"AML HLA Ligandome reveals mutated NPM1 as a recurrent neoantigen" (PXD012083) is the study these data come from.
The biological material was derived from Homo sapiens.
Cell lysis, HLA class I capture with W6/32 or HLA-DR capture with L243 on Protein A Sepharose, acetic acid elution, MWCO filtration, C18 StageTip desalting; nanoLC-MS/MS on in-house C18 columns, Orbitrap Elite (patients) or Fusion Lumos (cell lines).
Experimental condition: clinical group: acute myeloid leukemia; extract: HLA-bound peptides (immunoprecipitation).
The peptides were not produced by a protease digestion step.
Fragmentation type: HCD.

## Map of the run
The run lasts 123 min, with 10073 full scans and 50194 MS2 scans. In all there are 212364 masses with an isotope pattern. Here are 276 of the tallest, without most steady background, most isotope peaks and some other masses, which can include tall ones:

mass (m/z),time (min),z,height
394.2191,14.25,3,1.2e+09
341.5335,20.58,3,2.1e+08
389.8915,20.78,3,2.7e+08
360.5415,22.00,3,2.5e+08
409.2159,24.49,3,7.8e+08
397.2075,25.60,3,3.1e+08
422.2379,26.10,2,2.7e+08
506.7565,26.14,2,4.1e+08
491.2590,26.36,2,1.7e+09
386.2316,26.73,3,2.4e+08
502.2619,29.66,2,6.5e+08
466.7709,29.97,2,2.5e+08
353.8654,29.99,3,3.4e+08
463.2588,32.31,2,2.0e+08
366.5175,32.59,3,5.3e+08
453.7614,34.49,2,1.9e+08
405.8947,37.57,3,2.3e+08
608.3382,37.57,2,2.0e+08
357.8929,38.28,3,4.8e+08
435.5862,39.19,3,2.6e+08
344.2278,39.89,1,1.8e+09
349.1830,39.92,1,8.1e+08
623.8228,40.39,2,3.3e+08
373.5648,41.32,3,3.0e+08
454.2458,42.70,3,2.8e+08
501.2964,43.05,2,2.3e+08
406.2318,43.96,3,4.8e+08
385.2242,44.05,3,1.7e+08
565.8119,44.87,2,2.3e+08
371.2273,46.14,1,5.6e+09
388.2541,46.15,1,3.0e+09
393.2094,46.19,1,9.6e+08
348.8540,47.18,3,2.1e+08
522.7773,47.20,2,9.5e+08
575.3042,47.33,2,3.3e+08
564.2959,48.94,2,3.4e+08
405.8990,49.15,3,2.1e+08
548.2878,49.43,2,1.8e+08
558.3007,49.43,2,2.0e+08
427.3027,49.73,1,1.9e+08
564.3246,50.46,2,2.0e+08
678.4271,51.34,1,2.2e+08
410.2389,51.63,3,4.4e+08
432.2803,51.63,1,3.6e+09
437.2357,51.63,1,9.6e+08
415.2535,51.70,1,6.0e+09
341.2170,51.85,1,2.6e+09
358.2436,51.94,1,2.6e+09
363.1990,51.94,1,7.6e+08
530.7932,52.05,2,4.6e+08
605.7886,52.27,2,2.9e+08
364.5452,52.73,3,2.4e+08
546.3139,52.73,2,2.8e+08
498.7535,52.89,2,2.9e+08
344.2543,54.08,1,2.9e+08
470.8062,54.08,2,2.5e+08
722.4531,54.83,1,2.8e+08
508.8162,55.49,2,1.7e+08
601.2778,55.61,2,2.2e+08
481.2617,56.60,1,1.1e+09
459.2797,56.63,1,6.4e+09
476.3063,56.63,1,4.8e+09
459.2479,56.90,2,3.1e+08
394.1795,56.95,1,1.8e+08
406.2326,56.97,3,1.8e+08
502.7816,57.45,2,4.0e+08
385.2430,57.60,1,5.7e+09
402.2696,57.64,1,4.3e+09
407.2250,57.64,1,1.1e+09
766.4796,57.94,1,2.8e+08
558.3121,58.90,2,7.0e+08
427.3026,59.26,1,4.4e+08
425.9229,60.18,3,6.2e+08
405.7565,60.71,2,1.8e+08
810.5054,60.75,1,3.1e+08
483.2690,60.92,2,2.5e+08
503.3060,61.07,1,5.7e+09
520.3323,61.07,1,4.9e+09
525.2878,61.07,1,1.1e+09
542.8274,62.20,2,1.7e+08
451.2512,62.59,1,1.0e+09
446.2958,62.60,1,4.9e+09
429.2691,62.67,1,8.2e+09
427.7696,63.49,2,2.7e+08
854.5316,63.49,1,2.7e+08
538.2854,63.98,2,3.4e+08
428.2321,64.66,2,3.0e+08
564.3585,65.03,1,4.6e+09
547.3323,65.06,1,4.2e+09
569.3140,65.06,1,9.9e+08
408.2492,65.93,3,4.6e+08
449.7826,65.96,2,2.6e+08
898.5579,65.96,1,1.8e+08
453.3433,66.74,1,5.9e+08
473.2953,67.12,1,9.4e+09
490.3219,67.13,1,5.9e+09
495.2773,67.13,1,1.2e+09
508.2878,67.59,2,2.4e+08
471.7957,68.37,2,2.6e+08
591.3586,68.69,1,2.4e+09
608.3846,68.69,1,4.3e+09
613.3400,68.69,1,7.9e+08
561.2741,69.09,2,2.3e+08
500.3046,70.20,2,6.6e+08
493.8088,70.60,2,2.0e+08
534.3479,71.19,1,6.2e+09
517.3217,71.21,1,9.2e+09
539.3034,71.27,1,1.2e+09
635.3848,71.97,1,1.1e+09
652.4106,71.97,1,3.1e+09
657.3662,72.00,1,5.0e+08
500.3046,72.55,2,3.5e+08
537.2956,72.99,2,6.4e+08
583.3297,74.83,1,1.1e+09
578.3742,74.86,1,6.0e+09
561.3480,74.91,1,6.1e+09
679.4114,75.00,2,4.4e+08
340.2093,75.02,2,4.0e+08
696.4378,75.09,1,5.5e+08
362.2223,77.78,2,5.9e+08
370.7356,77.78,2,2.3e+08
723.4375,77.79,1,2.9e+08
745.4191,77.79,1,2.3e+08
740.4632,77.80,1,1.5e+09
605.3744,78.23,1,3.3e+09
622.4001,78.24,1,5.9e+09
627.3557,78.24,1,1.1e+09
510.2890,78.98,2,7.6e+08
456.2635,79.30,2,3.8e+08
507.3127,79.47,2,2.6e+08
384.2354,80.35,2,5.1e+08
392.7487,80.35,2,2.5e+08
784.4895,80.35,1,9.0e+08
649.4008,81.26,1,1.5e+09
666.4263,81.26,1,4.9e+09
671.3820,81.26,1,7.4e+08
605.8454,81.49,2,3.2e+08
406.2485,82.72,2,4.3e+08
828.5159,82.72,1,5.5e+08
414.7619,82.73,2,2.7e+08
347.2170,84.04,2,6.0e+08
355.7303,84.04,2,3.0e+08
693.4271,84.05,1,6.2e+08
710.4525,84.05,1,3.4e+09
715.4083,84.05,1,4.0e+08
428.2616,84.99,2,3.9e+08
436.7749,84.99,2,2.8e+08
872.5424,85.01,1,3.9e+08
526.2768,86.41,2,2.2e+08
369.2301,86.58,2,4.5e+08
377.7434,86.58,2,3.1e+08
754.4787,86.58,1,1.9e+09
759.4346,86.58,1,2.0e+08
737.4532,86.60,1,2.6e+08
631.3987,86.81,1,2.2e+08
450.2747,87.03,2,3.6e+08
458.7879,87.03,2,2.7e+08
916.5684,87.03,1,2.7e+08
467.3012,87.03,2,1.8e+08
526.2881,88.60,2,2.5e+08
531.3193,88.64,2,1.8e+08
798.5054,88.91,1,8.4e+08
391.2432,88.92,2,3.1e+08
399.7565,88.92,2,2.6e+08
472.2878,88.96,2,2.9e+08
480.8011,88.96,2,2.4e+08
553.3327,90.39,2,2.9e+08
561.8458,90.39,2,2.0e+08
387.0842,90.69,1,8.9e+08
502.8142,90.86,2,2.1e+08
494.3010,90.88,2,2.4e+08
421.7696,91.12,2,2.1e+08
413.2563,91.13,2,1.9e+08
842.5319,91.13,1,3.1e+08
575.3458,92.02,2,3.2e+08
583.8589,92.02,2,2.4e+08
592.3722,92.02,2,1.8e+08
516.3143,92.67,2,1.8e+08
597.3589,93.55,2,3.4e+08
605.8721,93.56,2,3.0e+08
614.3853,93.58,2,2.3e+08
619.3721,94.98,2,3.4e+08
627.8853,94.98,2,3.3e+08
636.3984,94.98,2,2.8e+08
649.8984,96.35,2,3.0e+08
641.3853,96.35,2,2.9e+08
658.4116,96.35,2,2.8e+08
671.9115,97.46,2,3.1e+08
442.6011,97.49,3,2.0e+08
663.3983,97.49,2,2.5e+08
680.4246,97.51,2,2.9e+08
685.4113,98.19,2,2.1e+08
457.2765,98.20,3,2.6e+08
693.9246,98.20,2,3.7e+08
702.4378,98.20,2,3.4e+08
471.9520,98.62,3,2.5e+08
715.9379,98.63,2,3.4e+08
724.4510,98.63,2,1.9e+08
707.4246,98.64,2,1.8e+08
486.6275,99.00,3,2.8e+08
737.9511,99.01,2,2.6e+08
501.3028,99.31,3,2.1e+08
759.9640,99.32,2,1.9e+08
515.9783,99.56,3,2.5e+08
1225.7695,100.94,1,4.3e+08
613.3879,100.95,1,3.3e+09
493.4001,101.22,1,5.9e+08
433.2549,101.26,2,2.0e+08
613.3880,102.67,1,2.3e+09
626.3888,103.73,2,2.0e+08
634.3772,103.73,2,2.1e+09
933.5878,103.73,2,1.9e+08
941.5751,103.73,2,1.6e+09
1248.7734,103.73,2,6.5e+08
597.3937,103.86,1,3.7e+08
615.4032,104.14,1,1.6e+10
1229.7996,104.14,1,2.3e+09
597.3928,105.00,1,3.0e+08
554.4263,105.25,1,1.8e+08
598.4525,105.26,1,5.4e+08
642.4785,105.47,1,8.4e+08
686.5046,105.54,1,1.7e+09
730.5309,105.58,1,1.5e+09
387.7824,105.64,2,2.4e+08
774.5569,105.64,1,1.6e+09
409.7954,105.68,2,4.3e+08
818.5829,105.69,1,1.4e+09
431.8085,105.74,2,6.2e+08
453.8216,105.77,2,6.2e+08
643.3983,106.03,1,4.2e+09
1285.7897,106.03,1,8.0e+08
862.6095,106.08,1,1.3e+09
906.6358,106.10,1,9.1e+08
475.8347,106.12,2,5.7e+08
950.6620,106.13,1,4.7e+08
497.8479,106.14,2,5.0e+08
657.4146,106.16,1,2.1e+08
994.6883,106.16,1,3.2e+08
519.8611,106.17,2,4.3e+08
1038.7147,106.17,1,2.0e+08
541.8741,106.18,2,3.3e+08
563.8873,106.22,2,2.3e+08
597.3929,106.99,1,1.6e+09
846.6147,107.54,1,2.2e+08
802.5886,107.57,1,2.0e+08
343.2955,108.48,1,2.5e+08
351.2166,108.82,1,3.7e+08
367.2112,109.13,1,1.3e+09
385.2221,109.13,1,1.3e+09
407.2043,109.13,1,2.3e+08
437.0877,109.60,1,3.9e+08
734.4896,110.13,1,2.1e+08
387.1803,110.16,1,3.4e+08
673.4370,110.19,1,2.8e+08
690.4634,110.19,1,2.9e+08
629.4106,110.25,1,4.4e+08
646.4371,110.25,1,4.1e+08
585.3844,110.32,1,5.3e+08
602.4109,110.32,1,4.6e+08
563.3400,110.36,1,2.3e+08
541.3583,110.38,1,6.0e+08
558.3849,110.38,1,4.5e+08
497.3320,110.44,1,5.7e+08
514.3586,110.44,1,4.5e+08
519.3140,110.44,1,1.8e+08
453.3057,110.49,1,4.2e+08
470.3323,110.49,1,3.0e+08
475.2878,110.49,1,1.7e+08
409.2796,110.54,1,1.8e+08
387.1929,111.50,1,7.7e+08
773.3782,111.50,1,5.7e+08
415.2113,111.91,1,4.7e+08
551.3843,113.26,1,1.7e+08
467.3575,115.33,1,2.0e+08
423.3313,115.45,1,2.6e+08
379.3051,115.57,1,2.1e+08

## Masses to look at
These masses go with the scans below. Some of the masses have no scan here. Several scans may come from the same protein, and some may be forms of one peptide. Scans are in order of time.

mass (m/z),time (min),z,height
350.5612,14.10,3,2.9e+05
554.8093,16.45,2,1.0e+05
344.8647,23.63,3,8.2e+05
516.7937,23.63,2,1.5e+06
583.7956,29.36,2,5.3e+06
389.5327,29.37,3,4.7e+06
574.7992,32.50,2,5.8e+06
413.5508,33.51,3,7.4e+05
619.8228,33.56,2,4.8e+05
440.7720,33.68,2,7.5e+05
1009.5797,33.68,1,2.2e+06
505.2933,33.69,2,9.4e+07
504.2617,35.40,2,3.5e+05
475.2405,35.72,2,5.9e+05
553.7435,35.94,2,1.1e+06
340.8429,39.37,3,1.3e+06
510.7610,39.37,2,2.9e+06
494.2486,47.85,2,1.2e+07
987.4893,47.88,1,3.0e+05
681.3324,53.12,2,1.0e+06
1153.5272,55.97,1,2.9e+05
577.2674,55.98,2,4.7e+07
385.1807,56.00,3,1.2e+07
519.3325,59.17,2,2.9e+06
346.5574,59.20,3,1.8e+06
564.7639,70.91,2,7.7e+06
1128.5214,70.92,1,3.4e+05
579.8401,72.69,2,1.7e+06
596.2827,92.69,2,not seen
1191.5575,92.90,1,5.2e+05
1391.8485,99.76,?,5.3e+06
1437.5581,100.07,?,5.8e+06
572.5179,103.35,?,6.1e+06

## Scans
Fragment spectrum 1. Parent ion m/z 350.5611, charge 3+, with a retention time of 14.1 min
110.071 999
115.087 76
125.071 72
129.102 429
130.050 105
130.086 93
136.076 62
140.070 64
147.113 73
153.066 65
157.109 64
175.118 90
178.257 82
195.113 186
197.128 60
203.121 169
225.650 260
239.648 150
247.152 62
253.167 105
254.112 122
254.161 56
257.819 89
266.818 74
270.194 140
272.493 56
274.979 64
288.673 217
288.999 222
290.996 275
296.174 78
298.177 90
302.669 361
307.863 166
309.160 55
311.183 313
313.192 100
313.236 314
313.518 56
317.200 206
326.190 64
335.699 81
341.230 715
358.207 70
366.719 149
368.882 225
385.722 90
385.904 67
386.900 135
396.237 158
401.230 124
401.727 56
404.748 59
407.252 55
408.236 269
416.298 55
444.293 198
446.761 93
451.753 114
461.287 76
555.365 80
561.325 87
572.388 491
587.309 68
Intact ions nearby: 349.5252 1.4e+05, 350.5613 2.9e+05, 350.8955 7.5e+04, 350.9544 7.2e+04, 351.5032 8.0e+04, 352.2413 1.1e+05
Fragment annotation: 110.071 (H immonium) | 129.102 (y(1)-H2O) | 130.086 (y(1)-NH3) | 147.113 (y(1)) | 239.648 (b(4)²⁺) | 253.167 (b(2)-NH3) | 270.194 (b(2)) | 313.236 (a(3)) | 341.230 (b(3)) | 416.298 (y(3)) | 555.365 (y(5)-NH3) | 572.388 (y(5))
Best match: RLAHGVRLK - 99%
From: Ribosome biogenesis protein BMS1 homolog (BMS1, Q14692)

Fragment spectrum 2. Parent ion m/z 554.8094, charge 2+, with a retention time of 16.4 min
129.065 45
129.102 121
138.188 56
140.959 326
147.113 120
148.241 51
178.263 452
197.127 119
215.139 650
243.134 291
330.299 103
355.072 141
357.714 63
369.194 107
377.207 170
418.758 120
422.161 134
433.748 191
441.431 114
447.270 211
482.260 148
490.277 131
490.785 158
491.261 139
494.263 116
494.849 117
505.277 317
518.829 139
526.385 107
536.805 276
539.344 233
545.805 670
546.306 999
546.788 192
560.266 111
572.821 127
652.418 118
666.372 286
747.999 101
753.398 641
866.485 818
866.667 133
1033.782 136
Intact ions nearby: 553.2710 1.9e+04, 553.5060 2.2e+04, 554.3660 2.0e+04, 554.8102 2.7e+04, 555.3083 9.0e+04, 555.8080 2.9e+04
Fragment annotation: 129.102 (y(1)-H2O) | 147.113 (y(1)) | 215.139 (a(2)) | 243.134 (b(2)) | 377.207 (y(6)²⁺) | 433.748 (y(7)²⁺) | 545.805 (p-H2O²⁺) | 546.306 (p-NH3²⁺) | 666.372 (y(5)) | 753.398 (y(6)) | 866.485 (y(7))
Best match: EIISPRHEK - 85%; else none of these - 15%
From: mRNA-capping enzyme (RNGTT, O60942)

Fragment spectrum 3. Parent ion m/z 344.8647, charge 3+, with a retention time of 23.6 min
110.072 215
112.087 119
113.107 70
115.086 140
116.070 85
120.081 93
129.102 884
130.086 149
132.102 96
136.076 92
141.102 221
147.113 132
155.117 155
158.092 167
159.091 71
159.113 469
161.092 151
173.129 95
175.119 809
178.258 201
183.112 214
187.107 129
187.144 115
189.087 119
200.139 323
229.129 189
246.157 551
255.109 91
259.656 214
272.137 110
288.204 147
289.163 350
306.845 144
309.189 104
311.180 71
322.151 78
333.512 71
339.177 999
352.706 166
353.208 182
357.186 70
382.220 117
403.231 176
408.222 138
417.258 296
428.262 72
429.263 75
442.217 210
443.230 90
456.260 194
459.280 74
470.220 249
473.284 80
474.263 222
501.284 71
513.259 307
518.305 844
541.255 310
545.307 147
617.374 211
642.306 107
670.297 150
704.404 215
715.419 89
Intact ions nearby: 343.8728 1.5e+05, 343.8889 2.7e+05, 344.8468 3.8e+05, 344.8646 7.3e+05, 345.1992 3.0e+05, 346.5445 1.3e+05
Fragment annotation: 112.087 (R-NH3 immonium) | 158.092 (y(1)-NH3) | 175.119 (y(1)) | 200.139 (a(2)) | 259.656 (y(4)²⁺) | 272.137 (y(2)-NH3) | 289.163 (y(2)) | 309.189 (y(5)²⁺) | 352.706 (y(6)²⁺) | 403.231 (y(7)²⁺) | 417.258 (y(3)) | 501.284 (y(4)-NH3) | 518.305 (y(4)) | 617.374 (y(5)) | 704.404 (y(6))
Best match: NLTSVTKNR - 99%
From: Huntingtin (HTT, P42858)

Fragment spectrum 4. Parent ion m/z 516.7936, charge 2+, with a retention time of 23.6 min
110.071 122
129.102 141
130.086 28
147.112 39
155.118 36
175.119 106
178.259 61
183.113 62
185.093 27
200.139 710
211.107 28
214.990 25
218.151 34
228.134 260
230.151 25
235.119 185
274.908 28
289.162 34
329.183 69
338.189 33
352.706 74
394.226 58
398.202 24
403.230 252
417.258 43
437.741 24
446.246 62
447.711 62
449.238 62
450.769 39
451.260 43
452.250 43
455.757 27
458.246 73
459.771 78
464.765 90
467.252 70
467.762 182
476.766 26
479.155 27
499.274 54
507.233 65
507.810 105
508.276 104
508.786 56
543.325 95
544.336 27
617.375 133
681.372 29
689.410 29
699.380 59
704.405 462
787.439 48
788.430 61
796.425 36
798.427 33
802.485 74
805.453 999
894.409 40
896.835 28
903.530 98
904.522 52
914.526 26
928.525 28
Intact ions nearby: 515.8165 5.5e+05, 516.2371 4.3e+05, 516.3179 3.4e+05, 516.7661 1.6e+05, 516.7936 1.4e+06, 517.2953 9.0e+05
The same neutral mass as scan 3, at another charge and at about the same time. Recurring here: that scan's y(1), y(2), y(3), y(5), y(6), y(6)²⁺ and y(7)²⁺.
Fragment annotation: 175.119 (y(1)) | 200.139 (a(2)) | 211.107 (b(2)-NH3) | 228.134 (b(2)) | 230.151 (internal TK) | 289.162 (y(2)) | 329.183 (b(3)) | 352.706 (y(6)²⁺) | 394.226 (y(7)-H2O²⁺) | 398.202 (b(4)-H2O) | 403.230 (y(7)²⁺) | 417.258 (y(3)) | 450.769 (y(8)-H2O²⁺) | 451.260 (y(8)-NH3²⁺) | 459.771 (y(8)²⁺) | 508.276 (p-NH3²⁺) | 617.375 (y(5)) | 704.405 (y(6)) | 787.439 (y(7)-H2O) | 788.430 (y(7)-NH3) | 805.453 (y(7))
Best match: NLTSVTKNR - 99%
From: Huntingtin (HTT, P42858)

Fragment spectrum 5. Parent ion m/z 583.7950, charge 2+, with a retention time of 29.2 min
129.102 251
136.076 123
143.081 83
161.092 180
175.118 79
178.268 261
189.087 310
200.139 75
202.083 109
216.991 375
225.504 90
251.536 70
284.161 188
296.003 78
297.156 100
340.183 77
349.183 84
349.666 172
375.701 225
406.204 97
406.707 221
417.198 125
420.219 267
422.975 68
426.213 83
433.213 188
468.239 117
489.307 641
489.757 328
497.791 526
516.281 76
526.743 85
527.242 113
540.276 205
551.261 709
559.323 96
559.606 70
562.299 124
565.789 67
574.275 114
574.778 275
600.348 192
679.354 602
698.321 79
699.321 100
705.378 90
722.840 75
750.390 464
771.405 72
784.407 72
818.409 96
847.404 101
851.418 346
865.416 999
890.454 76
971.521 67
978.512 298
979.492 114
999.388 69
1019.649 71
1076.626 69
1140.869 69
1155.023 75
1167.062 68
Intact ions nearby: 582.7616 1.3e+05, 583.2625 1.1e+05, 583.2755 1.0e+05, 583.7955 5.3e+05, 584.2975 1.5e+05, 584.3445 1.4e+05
Fragment annotation: 161.092 (a(2)) | 175.118 (y(1)) | 189.087 (b(2)) | 200.139 (internal AK) | 284.161 (b(3)-H2O) | 340.183 (y(6)²⁺) | 349.183 (y(3)) | 375.701 (y(7)²⁺) | 417.198 (b(4)) | 420.219 (y(4)) | 433.213 (y(8)²⁺) | 489.757 (y(9)²⁺) | 540.276 (y(10)²⁺) | 551.261 (y(5)) | 679.354 (y(6)) | 750.390 (y(7)) | 818.409 (b(8)) | 847.404 (y(8)-H2O) | 865.416 (y(8)) | 978.512 (y(9))
Best match: STIDAKMASSR - 99%
From: Ribosome biogenesis protein BMS1 homolog (BMS1, Q14692) (or a close relative)

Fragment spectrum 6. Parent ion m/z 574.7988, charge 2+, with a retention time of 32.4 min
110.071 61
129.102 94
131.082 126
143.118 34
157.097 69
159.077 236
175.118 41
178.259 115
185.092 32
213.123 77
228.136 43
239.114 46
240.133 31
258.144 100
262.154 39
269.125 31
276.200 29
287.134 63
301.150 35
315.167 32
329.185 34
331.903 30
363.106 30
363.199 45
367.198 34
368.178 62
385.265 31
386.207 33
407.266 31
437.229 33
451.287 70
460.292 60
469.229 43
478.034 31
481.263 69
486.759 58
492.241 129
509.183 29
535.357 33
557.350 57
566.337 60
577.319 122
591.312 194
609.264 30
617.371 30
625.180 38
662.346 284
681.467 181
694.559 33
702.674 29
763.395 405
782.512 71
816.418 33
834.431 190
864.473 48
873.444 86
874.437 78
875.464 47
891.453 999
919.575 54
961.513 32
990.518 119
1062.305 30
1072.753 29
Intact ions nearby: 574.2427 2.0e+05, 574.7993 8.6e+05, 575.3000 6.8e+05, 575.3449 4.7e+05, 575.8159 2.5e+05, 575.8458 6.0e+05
Fragment annotation: 129.102 (internal VG-CO) | 131.082 (a(2)) | 157.097 (internal VG) | 159.077 (b(2)) | 175.118 (y(1)) | 228.136 (internal AVG) | 240.133 (b(3)-H2O) | 258.144 (b(3)) | 262.154 (y(2)) | 301.150 (internal GATA) | 315.167 (b(4)) | 363.199 (y(3)) | 386.207 (b(5)) | 437.229 (y(9)-H2O²⁺) | 486.759 (y(10)-H2O²⁺) | 492.241 (y(4)) | 591.312 (y(5)) | 662.346 (y(6)) | 763.395 (y(7)) | 816.418 (y(8)-H2O) | 834.431 (y(8)) | 873.444 (y(9)-H2O) | 891.453 (y(9)) | 990.518 (y(10))
Best match: SAVGATAVETSR - 99%
From: Ankyrin repeat domain-containing protein SOWAHD (SOWAHD, A6NJG2)
Probably mixed in: VMHTPPVLKK/2 at m/z 575.34, with 368.178 (b(3)) | 681.467 (y(6)) | 782.512 (y(7)) | 919.575 (y(8))

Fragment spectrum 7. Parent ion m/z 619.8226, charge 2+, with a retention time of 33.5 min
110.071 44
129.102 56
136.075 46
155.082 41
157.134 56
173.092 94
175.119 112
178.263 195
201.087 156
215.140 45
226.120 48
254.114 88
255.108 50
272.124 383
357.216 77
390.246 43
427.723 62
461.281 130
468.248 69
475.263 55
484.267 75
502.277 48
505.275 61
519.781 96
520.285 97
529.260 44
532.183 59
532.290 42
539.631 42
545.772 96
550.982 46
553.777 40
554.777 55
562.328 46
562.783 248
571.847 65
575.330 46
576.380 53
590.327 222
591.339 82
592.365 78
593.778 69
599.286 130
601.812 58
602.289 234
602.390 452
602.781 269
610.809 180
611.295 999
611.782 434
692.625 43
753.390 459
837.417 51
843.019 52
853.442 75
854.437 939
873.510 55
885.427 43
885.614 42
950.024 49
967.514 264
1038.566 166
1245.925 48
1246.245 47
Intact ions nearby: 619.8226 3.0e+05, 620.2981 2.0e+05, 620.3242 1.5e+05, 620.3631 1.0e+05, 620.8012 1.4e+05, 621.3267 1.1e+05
Fragment annotation: 136.075 (Y immonium) | 173.092 (a(2)) | 175.119 (y(1)) | 201.087 (b(2)) | 215.140 (internal LT) | 254.114 (b(3)-H2O) | 272.124 (b(3)) | 357.216 (internal AALT) | 390.246 (y(3)) | 427.723 (y(7)²⁺) | 461.281 (y(4)) | 468.248 (b(5)-H2O) | 475.263 (y(8)-H2O²⁺) | 484.267 (y(8)²⁺) | 519.781 (y(9)²⁺) | 520.285 (y(9)²⁺ 13C) | 590.327 (y(5)) | 753.390 (y(6)) | 837.417 (y(7)-NH3) | 854.437 (y(7)) | 967.514 (y(8)) | 1038.566 (y(9))
Best match: EAALTYEASKR - 99%
From: Gamma-tubulin complex component 6 (TUBGCP6, Q96RT7)

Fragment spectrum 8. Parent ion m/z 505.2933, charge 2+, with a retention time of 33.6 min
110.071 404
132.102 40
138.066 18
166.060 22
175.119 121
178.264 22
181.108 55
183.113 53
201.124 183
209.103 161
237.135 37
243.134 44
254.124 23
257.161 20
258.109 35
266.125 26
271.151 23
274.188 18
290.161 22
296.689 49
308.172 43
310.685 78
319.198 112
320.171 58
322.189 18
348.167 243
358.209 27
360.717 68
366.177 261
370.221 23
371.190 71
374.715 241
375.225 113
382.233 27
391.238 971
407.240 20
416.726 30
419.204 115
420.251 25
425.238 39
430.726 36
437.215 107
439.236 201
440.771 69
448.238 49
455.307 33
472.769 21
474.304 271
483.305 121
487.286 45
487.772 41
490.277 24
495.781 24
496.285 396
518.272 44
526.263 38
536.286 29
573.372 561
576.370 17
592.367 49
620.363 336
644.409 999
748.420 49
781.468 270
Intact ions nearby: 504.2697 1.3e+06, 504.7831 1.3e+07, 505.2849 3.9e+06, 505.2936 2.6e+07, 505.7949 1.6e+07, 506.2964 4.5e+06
Fragment annotation: 110.071 (H immonium) | 175.119 (y(1)) | 181.108 (internal HA-CO) | 201.124 (a(2)) | 209.103 (internal HA) | 237.135 (internal VH) | 257.161 (y(2)-NH3) | 274.188 (y(2)) | 308.172 (internal VHA) | 348.167 (b(3)-H2O) | 358.209 (y(3)-NH3) | 366.177 (b(3)) | 382.233 (y(7)-H2O²⁺) | 391.238 (y(7)²⁺) | 407.240 (internal VHAV) | 419.204 (b(4)-H2O) | 437.215 (b(4)) | 440.771 (y(8)²⁺) | 474.304 (y(4)) | 496.285 (p-H2O²⁺) | 518.272 (b(5)-H2O) | 536.286 (b(5)) | 573.372 (y(5)) | 644.409 (y(6)) | 781.468 (y(7))
Best match: EVHAVVTVR - 99%
From: AP-2 complex subunit sigma (AP2S1, P53680)
Probably mixed in: NRVLHQEL/2 at m/z 504.78, with 132.102 (y(1)) | 271.151 (b(2)) | 370.221 (b(3)) | 483.305 (b(4)) | 526.263 (y(4)) | 620.363 (b(5)) | 748.420 (b(6))

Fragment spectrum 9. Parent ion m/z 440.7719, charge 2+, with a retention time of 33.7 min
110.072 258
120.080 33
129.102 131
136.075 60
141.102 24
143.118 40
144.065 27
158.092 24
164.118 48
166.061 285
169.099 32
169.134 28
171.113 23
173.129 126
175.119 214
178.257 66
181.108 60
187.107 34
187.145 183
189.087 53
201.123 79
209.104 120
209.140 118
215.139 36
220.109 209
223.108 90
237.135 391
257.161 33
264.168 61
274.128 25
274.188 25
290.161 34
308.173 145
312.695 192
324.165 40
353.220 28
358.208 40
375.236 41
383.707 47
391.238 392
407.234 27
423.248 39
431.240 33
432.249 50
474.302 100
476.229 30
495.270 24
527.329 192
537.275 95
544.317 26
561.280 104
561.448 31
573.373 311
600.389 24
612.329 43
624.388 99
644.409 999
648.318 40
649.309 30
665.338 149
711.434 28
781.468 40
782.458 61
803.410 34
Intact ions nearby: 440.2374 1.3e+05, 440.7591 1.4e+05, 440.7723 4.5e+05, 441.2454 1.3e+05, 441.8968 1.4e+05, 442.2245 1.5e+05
Relative to scan 8, this peptide measures about 129.04 Da lighter. Shared peaks include scan 8's y(1), y(2), y(4), y(5), y(6), y(7) and y(7)²⁺. Moved by the same mass: that scan's b(3) to 237.135 (b(2) here), b(4) to 308.173 (b(3) here).
Fragment annotation: 110.072 (H immonium) | 143.118 (internal AV-CO) | 158.092 (y(1)-NH3) | 171.113 (internal AV) | 173.129 (internal VT-CO) | 175.119 (y(1)) | 181.108 (internal HA-CO) | 201.123 (internal VT) | 209.104 (internal HA) | 209.140 (a(2)) | 237.135 (b(2)) | 257.161 (y(2)-NH3) | 274.188 (y(2)) | 290.161 (b(3)-H2O) | 308.173 (b(3)) | 358.208 (y(3)-NH3) | 375.236 (y(3)) | 391.238 (y(7)²⁺) | 474.302 (y(4)) | 573.373 (y(5)) | 644.409 (y(6)) | 781.468 (y(7))
Best match: VHAVVTVR - 99%
From: AP-2 complex subunit sigma (AP2S1, P53680)

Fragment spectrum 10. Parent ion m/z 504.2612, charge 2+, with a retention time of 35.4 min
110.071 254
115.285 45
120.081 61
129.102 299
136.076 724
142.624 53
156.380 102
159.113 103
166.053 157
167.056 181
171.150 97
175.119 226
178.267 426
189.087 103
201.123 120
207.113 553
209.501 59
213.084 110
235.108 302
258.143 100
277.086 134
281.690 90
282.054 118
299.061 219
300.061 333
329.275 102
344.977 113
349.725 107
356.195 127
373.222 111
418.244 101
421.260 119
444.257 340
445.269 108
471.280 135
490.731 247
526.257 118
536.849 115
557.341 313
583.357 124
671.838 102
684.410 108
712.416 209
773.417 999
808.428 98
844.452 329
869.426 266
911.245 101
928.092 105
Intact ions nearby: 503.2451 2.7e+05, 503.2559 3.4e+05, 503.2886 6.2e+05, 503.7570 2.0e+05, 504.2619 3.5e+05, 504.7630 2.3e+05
Fragment annotation: 136.076 (Y immonium) | 175.119 (y(1)) | 207.113 (a(2)) | 235.108 (b(2)) | 356.195 (y(3)-NH3) | 373.222 (y(3)) | 444.257 (y(4)) | 557.341 (y(5)) | 773.417 (y(7)) | 844.452 (y(8))
Best match: YASEIAPTR - 99%
From: Gamma-tubulin complex component 6 (TUBGCP6, Q96RT7)

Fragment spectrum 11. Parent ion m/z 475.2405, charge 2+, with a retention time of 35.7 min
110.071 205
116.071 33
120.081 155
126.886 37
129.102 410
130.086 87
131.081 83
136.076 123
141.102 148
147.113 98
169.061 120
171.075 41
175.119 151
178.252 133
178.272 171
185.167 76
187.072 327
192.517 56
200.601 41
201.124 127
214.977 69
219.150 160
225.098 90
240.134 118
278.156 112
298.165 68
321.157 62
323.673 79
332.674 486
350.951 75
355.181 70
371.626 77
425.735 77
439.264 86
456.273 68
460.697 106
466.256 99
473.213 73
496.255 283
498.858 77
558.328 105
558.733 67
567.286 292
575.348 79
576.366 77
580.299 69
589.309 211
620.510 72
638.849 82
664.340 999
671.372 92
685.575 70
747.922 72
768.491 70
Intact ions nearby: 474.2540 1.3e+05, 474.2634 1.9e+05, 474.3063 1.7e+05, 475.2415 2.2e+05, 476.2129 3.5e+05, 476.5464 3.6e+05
Fragment annotation: 136.076 (Y immonium) | 169.061 (b(2)-H2O) | 175.119 (y(1)) | 187.072 (b(2)) | 321.157 (y(2)-NH3) | 323.673 (y(6)-H2O²⁺) | 332.674 (y(6)²⁺) | 496.255 (y(4)) | 567.286 (y(5)) | 664.340 (y(6))
Best match: EGVPASAYR - 95%
From: Spermatogenesis-associated protein 2-like protein (SPATA2L, Q8IUW3)

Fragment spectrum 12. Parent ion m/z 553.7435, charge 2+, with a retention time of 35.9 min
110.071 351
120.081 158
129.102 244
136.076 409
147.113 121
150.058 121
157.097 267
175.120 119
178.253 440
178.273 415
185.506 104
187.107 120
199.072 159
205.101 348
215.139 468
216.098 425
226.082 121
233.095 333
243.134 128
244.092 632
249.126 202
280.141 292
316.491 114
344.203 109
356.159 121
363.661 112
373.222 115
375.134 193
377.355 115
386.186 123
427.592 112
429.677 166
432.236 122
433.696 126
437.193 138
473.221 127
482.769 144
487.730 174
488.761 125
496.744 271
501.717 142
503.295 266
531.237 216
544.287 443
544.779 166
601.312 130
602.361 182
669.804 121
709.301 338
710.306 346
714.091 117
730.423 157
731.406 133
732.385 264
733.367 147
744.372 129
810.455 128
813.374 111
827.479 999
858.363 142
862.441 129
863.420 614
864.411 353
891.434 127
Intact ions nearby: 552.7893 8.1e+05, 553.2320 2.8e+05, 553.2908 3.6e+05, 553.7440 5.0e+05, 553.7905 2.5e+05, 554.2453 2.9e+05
Fragment annotation: 110.071 (H immonium) | 150.058 (y(1)) | 216.098 (a(2)) | 226.082 (b(2)-H2O) | 244.092 (b(2)) | 249.126 (y(2)) | 375.134 (b(3)) | 386.186 (y(3)) | 429.677 (b(7)²⁺) | 473.221 (y(4)) | 601.312 (y(5)) | 858.363 (b(7))
Best match: NEMMKSHVM - 99%
From: DNA-binding protein Ikaros (IKZF1, Q13422)

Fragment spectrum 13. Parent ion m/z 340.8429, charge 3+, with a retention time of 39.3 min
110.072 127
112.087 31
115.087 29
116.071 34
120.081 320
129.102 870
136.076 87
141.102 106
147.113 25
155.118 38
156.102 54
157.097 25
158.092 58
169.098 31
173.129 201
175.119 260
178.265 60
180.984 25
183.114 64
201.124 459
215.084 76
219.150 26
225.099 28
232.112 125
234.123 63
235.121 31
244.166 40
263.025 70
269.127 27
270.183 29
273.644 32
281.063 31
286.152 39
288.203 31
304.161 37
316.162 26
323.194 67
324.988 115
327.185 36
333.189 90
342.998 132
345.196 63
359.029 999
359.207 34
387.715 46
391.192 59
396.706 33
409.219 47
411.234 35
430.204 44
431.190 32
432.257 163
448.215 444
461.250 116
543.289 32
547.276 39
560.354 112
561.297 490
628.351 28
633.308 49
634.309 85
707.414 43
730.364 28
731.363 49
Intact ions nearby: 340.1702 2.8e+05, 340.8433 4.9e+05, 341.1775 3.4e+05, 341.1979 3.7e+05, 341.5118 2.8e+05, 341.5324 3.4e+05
Fragment annotation: 112.087 (R-NH3 immonium) | 158.092 (y(1)-NH3) | 175.119 (y(1)) | 201.124 (a(2)) | 286.152 (y(2)-H2O) | 304.161 (y(2)) | 345.196 (y(6)²⁺) | 391.192 (y(3)) | 396.706 (y(7)²⁺) | 430.204 (y(4)-H2O) | 431.190 (y(4)-NH3) | 448.215 (y(4)) | 543.289 (y(5)-H2O) | 561.297 (y(5))
Best match: DLCKIGSER - 99%
From: DNA-binding protein Ikaros (IKZF1, Q13422)

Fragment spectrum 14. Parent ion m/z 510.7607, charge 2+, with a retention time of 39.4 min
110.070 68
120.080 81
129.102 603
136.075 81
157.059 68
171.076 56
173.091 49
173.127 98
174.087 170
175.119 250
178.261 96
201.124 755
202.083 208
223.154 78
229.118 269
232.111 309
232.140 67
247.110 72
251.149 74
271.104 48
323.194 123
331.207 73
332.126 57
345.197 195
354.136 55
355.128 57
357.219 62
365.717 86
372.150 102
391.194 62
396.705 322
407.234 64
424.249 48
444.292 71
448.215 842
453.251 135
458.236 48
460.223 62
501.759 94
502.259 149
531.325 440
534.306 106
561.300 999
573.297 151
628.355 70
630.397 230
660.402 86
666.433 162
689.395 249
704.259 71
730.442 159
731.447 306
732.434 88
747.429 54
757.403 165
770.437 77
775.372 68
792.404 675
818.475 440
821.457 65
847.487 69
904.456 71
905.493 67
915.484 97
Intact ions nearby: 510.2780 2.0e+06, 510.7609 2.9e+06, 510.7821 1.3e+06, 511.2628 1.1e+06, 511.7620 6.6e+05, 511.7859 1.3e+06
The same neutral mass as scan 13, at another charge and at about the same time. Recurring here: scan 13's y(1), y(3), y(4), y(5), y(6)²⁺ and y(7)²⁺.
Fragment annotation: 175.119 (y(1)) | 201.124 (a(2)) | 229.118 (b(2)) | 232.111 (internal CK) | 332.126 (b(3)) | 345.197 (y(6)²⁺) | 391.194 (y(3)) | 396.705 (y(7)²⁺) | 448.215 (y(4)) | 453.251 (y(8)²⁺) | 460.223 (b(4)) | 501.759 (p-H2O²⁺) | 561.300 (y(5)) | 689.395 (y(6)) | 775.372 (y(7)-NH3) | 792.404 (y(7)) | 905.493 (y(8))
Best match: DLCKIGSER - 99%
From: DNA-binding protein Ikaros (IKZF1, Q13422)

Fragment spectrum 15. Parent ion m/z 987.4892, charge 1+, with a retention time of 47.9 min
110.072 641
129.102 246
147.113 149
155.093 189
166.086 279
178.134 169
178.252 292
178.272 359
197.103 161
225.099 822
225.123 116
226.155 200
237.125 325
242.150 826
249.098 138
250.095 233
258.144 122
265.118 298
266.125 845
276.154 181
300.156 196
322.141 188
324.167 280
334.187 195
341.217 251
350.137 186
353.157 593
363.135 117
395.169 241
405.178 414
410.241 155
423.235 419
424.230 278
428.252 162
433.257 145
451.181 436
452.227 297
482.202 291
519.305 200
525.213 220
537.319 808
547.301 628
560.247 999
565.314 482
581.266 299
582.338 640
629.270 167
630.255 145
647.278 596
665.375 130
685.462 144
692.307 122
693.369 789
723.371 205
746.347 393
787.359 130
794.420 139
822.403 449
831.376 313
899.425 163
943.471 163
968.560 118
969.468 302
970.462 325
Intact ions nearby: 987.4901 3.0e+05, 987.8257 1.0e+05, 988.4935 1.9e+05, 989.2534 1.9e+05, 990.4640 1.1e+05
Fragment annotation: 110.072 (H immonium) | 166.086 (y(1)) | 242.150 (b(2)) | 324.167 (internal VSH) | 341.217 (b(3)) | 353.157 (internal SHQ) | 395.169 (internal HQE) | 405.178 (y(3)-H2O) | 410.241 (b(4)-H2O) | 428.252 (b(4)) | 452.227 (internal QVSH) | 482.202 (internal SHQE) | 537.319 (a(5)) | 547.301 (b(5)-H2O) | 560.247 (y(4)) | 565.314 (b(5)) | 629.270 (y(5)-H2O) | 630.255 (y(5)-NH3) | 647.278 (y(5)) | 665.375 (a(6)) | 693.369 (b(6)) | 746.347 (y(6)) | 794.420 (a(7)) | 822.403 (b(7)) | 970.462 (p-NH3)
Best match: IQVSHQEF - 99%
From: Programmed cell death 6-interacting protein (PDCD6IP, Q8WUM4)

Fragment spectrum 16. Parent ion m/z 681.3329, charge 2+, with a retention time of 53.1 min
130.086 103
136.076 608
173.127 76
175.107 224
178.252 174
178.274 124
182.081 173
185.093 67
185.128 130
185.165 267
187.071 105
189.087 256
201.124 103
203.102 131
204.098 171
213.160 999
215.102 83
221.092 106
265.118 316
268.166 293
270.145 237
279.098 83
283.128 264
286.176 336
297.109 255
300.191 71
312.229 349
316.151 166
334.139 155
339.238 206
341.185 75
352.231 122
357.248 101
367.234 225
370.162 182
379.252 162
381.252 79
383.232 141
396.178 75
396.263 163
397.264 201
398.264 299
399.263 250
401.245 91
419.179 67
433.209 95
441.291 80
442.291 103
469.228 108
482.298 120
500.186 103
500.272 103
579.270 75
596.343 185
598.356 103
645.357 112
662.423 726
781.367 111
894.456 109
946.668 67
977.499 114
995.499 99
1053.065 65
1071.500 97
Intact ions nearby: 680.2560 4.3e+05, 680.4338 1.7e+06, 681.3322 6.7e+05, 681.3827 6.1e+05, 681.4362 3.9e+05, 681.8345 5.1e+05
Fragment annotation: 136.076 (Y immonium) | 175.107 (a(2)) | 185.093 (b(2)-H2O) | 187.071 (y(2)-NH3) | 203.102 (b(2)) | 204.098 (y(2)) | 419.179 (b(4)) | 781.367 (b(7)) | 894.456 (b(8)) | 977.499 (b(9)-H2O) | 995.499 (b(9))
Best match: TTDTYKAITYNA - 95%
From: Transmembrane protein 70, mitochondrial (TMEM70, Q9BUB7)

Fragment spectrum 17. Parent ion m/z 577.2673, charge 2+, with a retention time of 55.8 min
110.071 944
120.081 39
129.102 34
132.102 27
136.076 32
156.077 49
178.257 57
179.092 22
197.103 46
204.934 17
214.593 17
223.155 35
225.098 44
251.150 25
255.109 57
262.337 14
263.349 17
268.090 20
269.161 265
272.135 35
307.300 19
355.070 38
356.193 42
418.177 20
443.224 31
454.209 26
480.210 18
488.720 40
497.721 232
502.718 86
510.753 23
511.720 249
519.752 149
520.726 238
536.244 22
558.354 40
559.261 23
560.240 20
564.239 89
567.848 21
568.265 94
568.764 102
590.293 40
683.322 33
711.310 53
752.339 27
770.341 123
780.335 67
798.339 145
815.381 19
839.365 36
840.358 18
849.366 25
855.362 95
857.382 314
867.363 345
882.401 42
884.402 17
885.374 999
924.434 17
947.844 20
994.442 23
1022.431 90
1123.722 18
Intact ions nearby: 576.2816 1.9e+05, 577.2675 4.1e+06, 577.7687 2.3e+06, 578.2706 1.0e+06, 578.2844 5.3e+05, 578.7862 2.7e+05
Fragment annotation: 110.071 (H immonium) | 120.081 (F immonium) | 132.102 (y(1)) | 136.076 (Y immonium) | 197.103 (internal SH-CO) | 225.098 (internal SH) | 251.150 (y(2)-H2O) | 255.109 (b(2)-NH3) | 269.161 (y(2)) | 272.135 (b(2)) | 356.193 (y(3)) | 443.224 (y(4)) | 502.718 (b(8)-H2O²⁺) | 510.753 (y(8)-H2O²⁺) | 511.720 (b(8)²⁺) | 519.752 (y(8)²⁺) | 536.244 (a(4)) | 564.239 (b(4)) | 568.265 (p-H2O²⁺) | 568.764 (p-H2O²⁺ 13C) | 590.293 (y(5)) | 711.310 (b(5)) | 770.341 (a(6)) | 780.335 (b(6)-H2O) | 798.339 (b(6)) | 857.382 (a(7)) | 867.363 (b(7)-H2O) | 882.401 (y(7)) | 885.374 (b(7)) | 994.442 (a(8)) | 1022.431 (b(8))
Best match: DRYEFSSHI - 99%
From: DNA-binding protein Ikaros (IKZF1, Q13422) (or a close relative)

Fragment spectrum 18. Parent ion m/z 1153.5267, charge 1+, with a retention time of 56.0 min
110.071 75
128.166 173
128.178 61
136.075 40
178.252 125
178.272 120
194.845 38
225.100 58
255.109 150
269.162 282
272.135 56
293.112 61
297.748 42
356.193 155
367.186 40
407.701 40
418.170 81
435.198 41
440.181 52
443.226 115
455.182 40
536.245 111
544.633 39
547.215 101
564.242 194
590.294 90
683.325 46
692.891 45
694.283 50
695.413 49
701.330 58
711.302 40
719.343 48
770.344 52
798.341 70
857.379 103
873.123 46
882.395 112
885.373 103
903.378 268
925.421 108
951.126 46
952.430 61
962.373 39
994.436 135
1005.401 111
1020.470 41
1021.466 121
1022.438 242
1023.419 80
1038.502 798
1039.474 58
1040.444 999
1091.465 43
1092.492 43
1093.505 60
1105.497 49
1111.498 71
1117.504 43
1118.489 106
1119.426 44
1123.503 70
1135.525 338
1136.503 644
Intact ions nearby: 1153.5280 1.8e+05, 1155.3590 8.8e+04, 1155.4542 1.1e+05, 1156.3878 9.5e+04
Same neutral mass as scan 17, in a different charge state and at about the same time. The peaks in common include that scan's b(6), b(7), b(8), y(2), y(3), y(4), y(5) and y(7).
Fragment annotation: 110.071 (H immonium) | 136.075 (Y immonium) | 225.100 (internal SH) | 269.162 (y(2)) | 272.135 (b(2)) | 293.112 (internal YE) | 356.193 (y(3)) | 435.198 (b(3)) | 440.181 (internal YEF) | 443.226 (y(4)) | 536.245 (a(4)) | 547.215 (b(4)-NH3) | 564.242 (b(4)) | 590.294 (y(5)) | 694.283 (b(5)-NH3) | 701.330 (y(6)-H2O) | 719.343 (y(6)) | 770.344 (a(6)) | 798.341 (b(6)) | 857.379 (a(7)) | 882.395 (y(7)) | 885.373 (b(7)) | 994.436 (a(8)) | 1005.401 (b(8)-NH3) | 1021.466 (y(8)-NH3) | 1022.438 (b(8)) | 1038.502 (y(8)) | 1135.525 (p-H2O) | 1136.503 (p-NH3)
Best match: DRYEFSSHI - 99%
From: DNA-binding protein Ikaros (IKZF1, Q13422) (or a close relative)

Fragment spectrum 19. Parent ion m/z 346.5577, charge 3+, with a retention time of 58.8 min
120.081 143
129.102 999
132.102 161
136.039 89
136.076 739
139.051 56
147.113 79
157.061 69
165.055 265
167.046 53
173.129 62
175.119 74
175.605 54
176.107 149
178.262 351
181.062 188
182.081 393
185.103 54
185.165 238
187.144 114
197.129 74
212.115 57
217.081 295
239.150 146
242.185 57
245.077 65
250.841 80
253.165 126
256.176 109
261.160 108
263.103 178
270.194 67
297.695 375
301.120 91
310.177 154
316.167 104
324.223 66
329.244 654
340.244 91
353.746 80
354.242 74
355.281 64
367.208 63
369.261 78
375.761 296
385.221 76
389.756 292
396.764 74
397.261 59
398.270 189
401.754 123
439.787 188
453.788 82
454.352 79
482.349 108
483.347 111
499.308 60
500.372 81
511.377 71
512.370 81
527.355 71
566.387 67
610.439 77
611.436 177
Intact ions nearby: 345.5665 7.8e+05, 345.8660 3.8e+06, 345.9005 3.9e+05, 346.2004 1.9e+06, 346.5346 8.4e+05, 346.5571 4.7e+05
Fragment annotation: 132.102 (y(1)) | 253.165 (b(2)-NH3) | 270.194 (b(2)) | 297.695 (b(5)²⁺) | 354.242 (b(6)²⁺) | 389.756 (b(7)²⁺) | 453.788 (b(8)²⁺)
Best match: LRAPRLAQL - 90%
From: Bcl-2-interacting killer (BIK, Q13323)

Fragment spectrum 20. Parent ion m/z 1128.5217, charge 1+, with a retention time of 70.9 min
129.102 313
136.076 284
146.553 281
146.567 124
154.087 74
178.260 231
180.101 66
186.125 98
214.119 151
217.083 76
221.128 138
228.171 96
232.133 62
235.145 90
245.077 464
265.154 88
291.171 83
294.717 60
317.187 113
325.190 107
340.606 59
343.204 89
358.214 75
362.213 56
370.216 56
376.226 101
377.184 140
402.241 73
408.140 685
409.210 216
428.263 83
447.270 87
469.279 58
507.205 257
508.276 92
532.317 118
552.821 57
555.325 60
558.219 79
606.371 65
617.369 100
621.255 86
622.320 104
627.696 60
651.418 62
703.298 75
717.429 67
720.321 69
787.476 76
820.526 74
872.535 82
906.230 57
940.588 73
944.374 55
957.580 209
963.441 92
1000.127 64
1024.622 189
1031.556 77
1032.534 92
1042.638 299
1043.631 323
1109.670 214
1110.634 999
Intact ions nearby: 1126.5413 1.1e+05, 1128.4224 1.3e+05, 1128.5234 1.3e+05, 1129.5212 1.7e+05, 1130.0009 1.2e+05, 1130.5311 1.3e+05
Fragment annotation: 136.076 (Y immonium) | 217.083 (a(2)) | 245.077 (b(2)) | 377.184 (internal YVN) | 408.140 (b(3)) | 409.210 (y(3)) | 507.205 (b(4)) | 508.276 (y(4)) | 621.255 (b(5)) | 622.320 (y(5)) | 703.298 (b(6)-NH3) | 720.321 (b(6)) | 963.441 (b(8))
Best match: DEYVNVKDF - 99%
From: Programmed cell death 6-interacting protein (PDCD6IP, Q8WUM4)

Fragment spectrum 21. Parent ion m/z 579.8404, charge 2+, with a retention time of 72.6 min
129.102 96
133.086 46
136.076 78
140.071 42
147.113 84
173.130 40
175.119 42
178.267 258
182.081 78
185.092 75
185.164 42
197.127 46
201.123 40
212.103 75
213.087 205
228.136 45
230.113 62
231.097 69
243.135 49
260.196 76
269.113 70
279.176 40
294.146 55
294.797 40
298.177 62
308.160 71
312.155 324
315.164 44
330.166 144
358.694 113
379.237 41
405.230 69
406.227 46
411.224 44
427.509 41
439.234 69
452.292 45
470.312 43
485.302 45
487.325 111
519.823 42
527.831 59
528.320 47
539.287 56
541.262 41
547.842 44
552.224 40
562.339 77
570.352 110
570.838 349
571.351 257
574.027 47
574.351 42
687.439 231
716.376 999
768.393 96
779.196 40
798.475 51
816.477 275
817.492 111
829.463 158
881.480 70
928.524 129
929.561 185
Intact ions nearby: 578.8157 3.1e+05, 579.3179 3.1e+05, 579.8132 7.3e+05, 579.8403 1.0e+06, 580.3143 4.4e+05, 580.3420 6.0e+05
Fragment annotation: 129.102 (y(1)-H2O) | 147.113 (y(1)) | 212.103 (b(2)-H2O) | 213.087 (b(2)-NH3) | 230.113 (b(2)) | 260.196 (y(2)) | 312.155 (internal IES-H2O) | 315.164 (internal SIN) | 330.166 (internal IES) | 487.325 (y(4)) | 541.262 (b(5)-H2O) | 570.838 (p-H2O²⁺) | 687.439 (y(6)) | 768.393 (b(7)-H2O) | 798.475 (y(7)-H2O) | 816.477 (y(7)) | 881.480 (b(8)-H2O) | 929.561 (y(8))
Best match: QTIESINLLK - 99%
From: Eukaryotic translation initiation factor 5B (EIF5B, O60841)

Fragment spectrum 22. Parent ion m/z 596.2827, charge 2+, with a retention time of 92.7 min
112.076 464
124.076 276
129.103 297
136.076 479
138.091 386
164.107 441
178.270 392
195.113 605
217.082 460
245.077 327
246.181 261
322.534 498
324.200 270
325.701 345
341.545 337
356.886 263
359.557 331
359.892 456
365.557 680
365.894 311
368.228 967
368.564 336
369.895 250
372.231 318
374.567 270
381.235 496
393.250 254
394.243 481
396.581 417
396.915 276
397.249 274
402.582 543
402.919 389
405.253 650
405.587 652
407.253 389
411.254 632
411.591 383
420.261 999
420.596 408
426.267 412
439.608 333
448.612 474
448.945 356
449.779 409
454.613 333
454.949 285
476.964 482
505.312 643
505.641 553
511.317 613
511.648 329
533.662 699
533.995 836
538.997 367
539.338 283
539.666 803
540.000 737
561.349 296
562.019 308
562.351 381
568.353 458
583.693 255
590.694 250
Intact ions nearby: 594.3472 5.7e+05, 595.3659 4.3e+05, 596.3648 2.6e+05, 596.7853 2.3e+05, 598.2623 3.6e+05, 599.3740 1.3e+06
Fragment annotation: 136.076 (Y immonium) | 217.082 (a(2)) | 245.077 (b(2)) | 246.181 (y(2)) | 393.250 (y(3))
Best match: DEYDYLFKV - 85%; else none of these - 15%
From: Ras-related protein Rab-11B (RAB11B, Q15907) (or a close relative)

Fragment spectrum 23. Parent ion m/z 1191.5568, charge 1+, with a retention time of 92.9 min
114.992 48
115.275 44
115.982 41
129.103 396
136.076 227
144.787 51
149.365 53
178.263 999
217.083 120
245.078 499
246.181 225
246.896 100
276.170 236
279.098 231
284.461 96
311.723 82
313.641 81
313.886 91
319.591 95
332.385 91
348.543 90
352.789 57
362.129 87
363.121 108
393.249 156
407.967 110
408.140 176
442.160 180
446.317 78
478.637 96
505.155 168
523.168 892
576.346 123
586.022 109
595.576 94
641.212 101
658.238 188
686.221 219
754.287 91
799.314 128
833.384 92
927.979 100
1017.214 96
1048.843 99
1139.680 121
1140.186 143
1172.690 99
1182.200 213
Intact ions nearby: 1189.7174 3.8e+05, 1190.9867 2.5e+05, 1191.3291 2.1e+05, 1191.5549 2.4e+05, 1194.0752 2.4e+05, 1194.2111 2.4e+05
The same neutral mass as scan 22, in a different charge state and at about the same time. Recurring here: scan 22's b(2), y(2) and y(3).
Fragment annotation: 136.076 (Y immonium) | 217.083 (a(2)) | 245.078 (b(2)) | 246.181 (y(2)) | 393.249 (y(3)) | 408.140 (b(3)) | 442.160 (internal YDY) | 505.155 (b(4)-H2O) | 523.168 (b(4)) | 799.314 (b(6))
Best match: DEYDYLFKV - 99%
From: Ras-related protein Rab-11B (RAB11B, Q15907) (or a close relative)

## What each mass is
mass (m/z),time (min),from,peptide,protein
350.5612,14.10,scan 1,RLAHGVRLK,BMS1
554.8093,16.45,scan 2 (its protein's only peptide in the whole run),EIISPRHEK,RNGTT (rests on one peptide)
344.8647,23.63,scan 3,NLTSVTKNR,HTT
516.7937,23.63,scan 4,NLTSVTKNR,HTT
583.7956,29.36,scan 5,STIDAKMASSR,BMS1 (or a close relative)
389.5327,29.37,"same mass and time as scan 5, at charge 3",STIDAKMASSR,BMS1 (or a close relative)
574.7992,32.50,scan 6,SAVGATAVETSR,SOWAHD
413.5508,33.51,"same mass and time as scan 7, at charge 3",EAALTYEASKR,TUBGCP6
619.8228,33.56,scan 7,EAALTYEASKR,TUBGCP6
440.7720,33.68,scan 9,VHAVVTVR,AP2S1
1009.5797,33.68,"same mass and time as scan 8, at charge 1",EVHAVVTVR,AP2S1
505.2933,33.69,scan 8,EVHAVVTVR,AP2S1
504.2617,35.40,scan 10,YASEIAPTR,TUBGCP6
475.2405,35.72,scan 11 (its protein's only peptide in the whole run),EGVPASAYR,SPATA2L (rests on one peptide)
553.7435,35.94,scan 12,NEMMKSHVM,IKZF1
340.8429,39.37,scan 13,DLCKIGSER,IKZF1
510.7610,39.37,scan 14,DLCKIGSER,IKZF1
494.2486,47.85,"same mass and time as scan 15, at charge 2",IQVSHQEF,PDCD6IP
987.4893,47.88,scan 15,IQVSHQEF,PDCD6IP
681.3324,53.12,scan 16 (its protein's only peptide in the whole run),TTDTYKAITYNA,TMEM70 (rests on one peptide)
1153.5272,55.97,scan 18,DRYEFSSHI,IKZF1 (or a close relative)
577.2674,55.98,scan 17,DRYEFSSHI,IKZF1 (or a close relative)
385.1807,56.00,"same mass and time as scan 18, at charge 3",DRYEFSSHI,IKZF1 (or a close relative)
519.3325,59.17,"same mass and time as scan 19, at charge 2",LRAPRLAQL,BIK
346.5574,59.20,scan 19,LRAPRLAQL,BIK
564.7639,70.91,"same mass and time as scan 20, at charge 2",DEYVNVKDF,PDCD6IP
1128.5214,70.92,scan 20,DEYVNVKDF,PDCD6IP
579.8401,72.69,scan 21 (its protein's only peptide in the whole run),QTIESINLLK,EIF5B (rests on one peptide)
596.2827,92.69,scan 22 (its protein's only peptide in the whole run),DEYDYLFKV,RAB11B (or a close relative) (rests on one peptide)
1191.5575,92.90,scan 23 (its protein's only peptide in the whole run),DEYDYLFKV,RAB11B (or a close relative) (rests on one peptide)
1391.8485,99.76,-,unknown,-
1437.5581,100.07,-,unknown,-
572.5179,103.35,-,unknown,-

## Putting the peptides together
- Scans 1 and 5: 2 peptides of Ribosome biogenesis protein BMS1 homolog (BMS1, Q14692). These scans cover residues 381-391 and 1136-1144 of its 1282 residues. 1 of the peptides could also come from a close relative.
- Scans 7 and 10: 2 peptides of Gamma-tubulin complex component 6 (TUBGCP6, Q96RT7). These scans cover residues 284-294 and 1039-1047 of its 1819 residues.
- Scans 8 and 9: 2 peptides of AP-2 complex subunit sigma (AP2S1, P53680). These scans cover residues 34-42 of its 142 residues.
- Scans 12, 13, 14, 17 and 18: 3 peptides of DNA-binding protein Ikaros (IKZF1, Q13422). These scans cover residues 252-260, 303-311 and 501-509 of its 519 residues. 1 of the peptides could also come from a close relative.
- Scans 15 and 20: 2 peptides of Programmed cell death 6-interacting protein (PDCD6IP, Q8WUM4). These scans cover residues 292-300 and 629-636 of its 868 residues.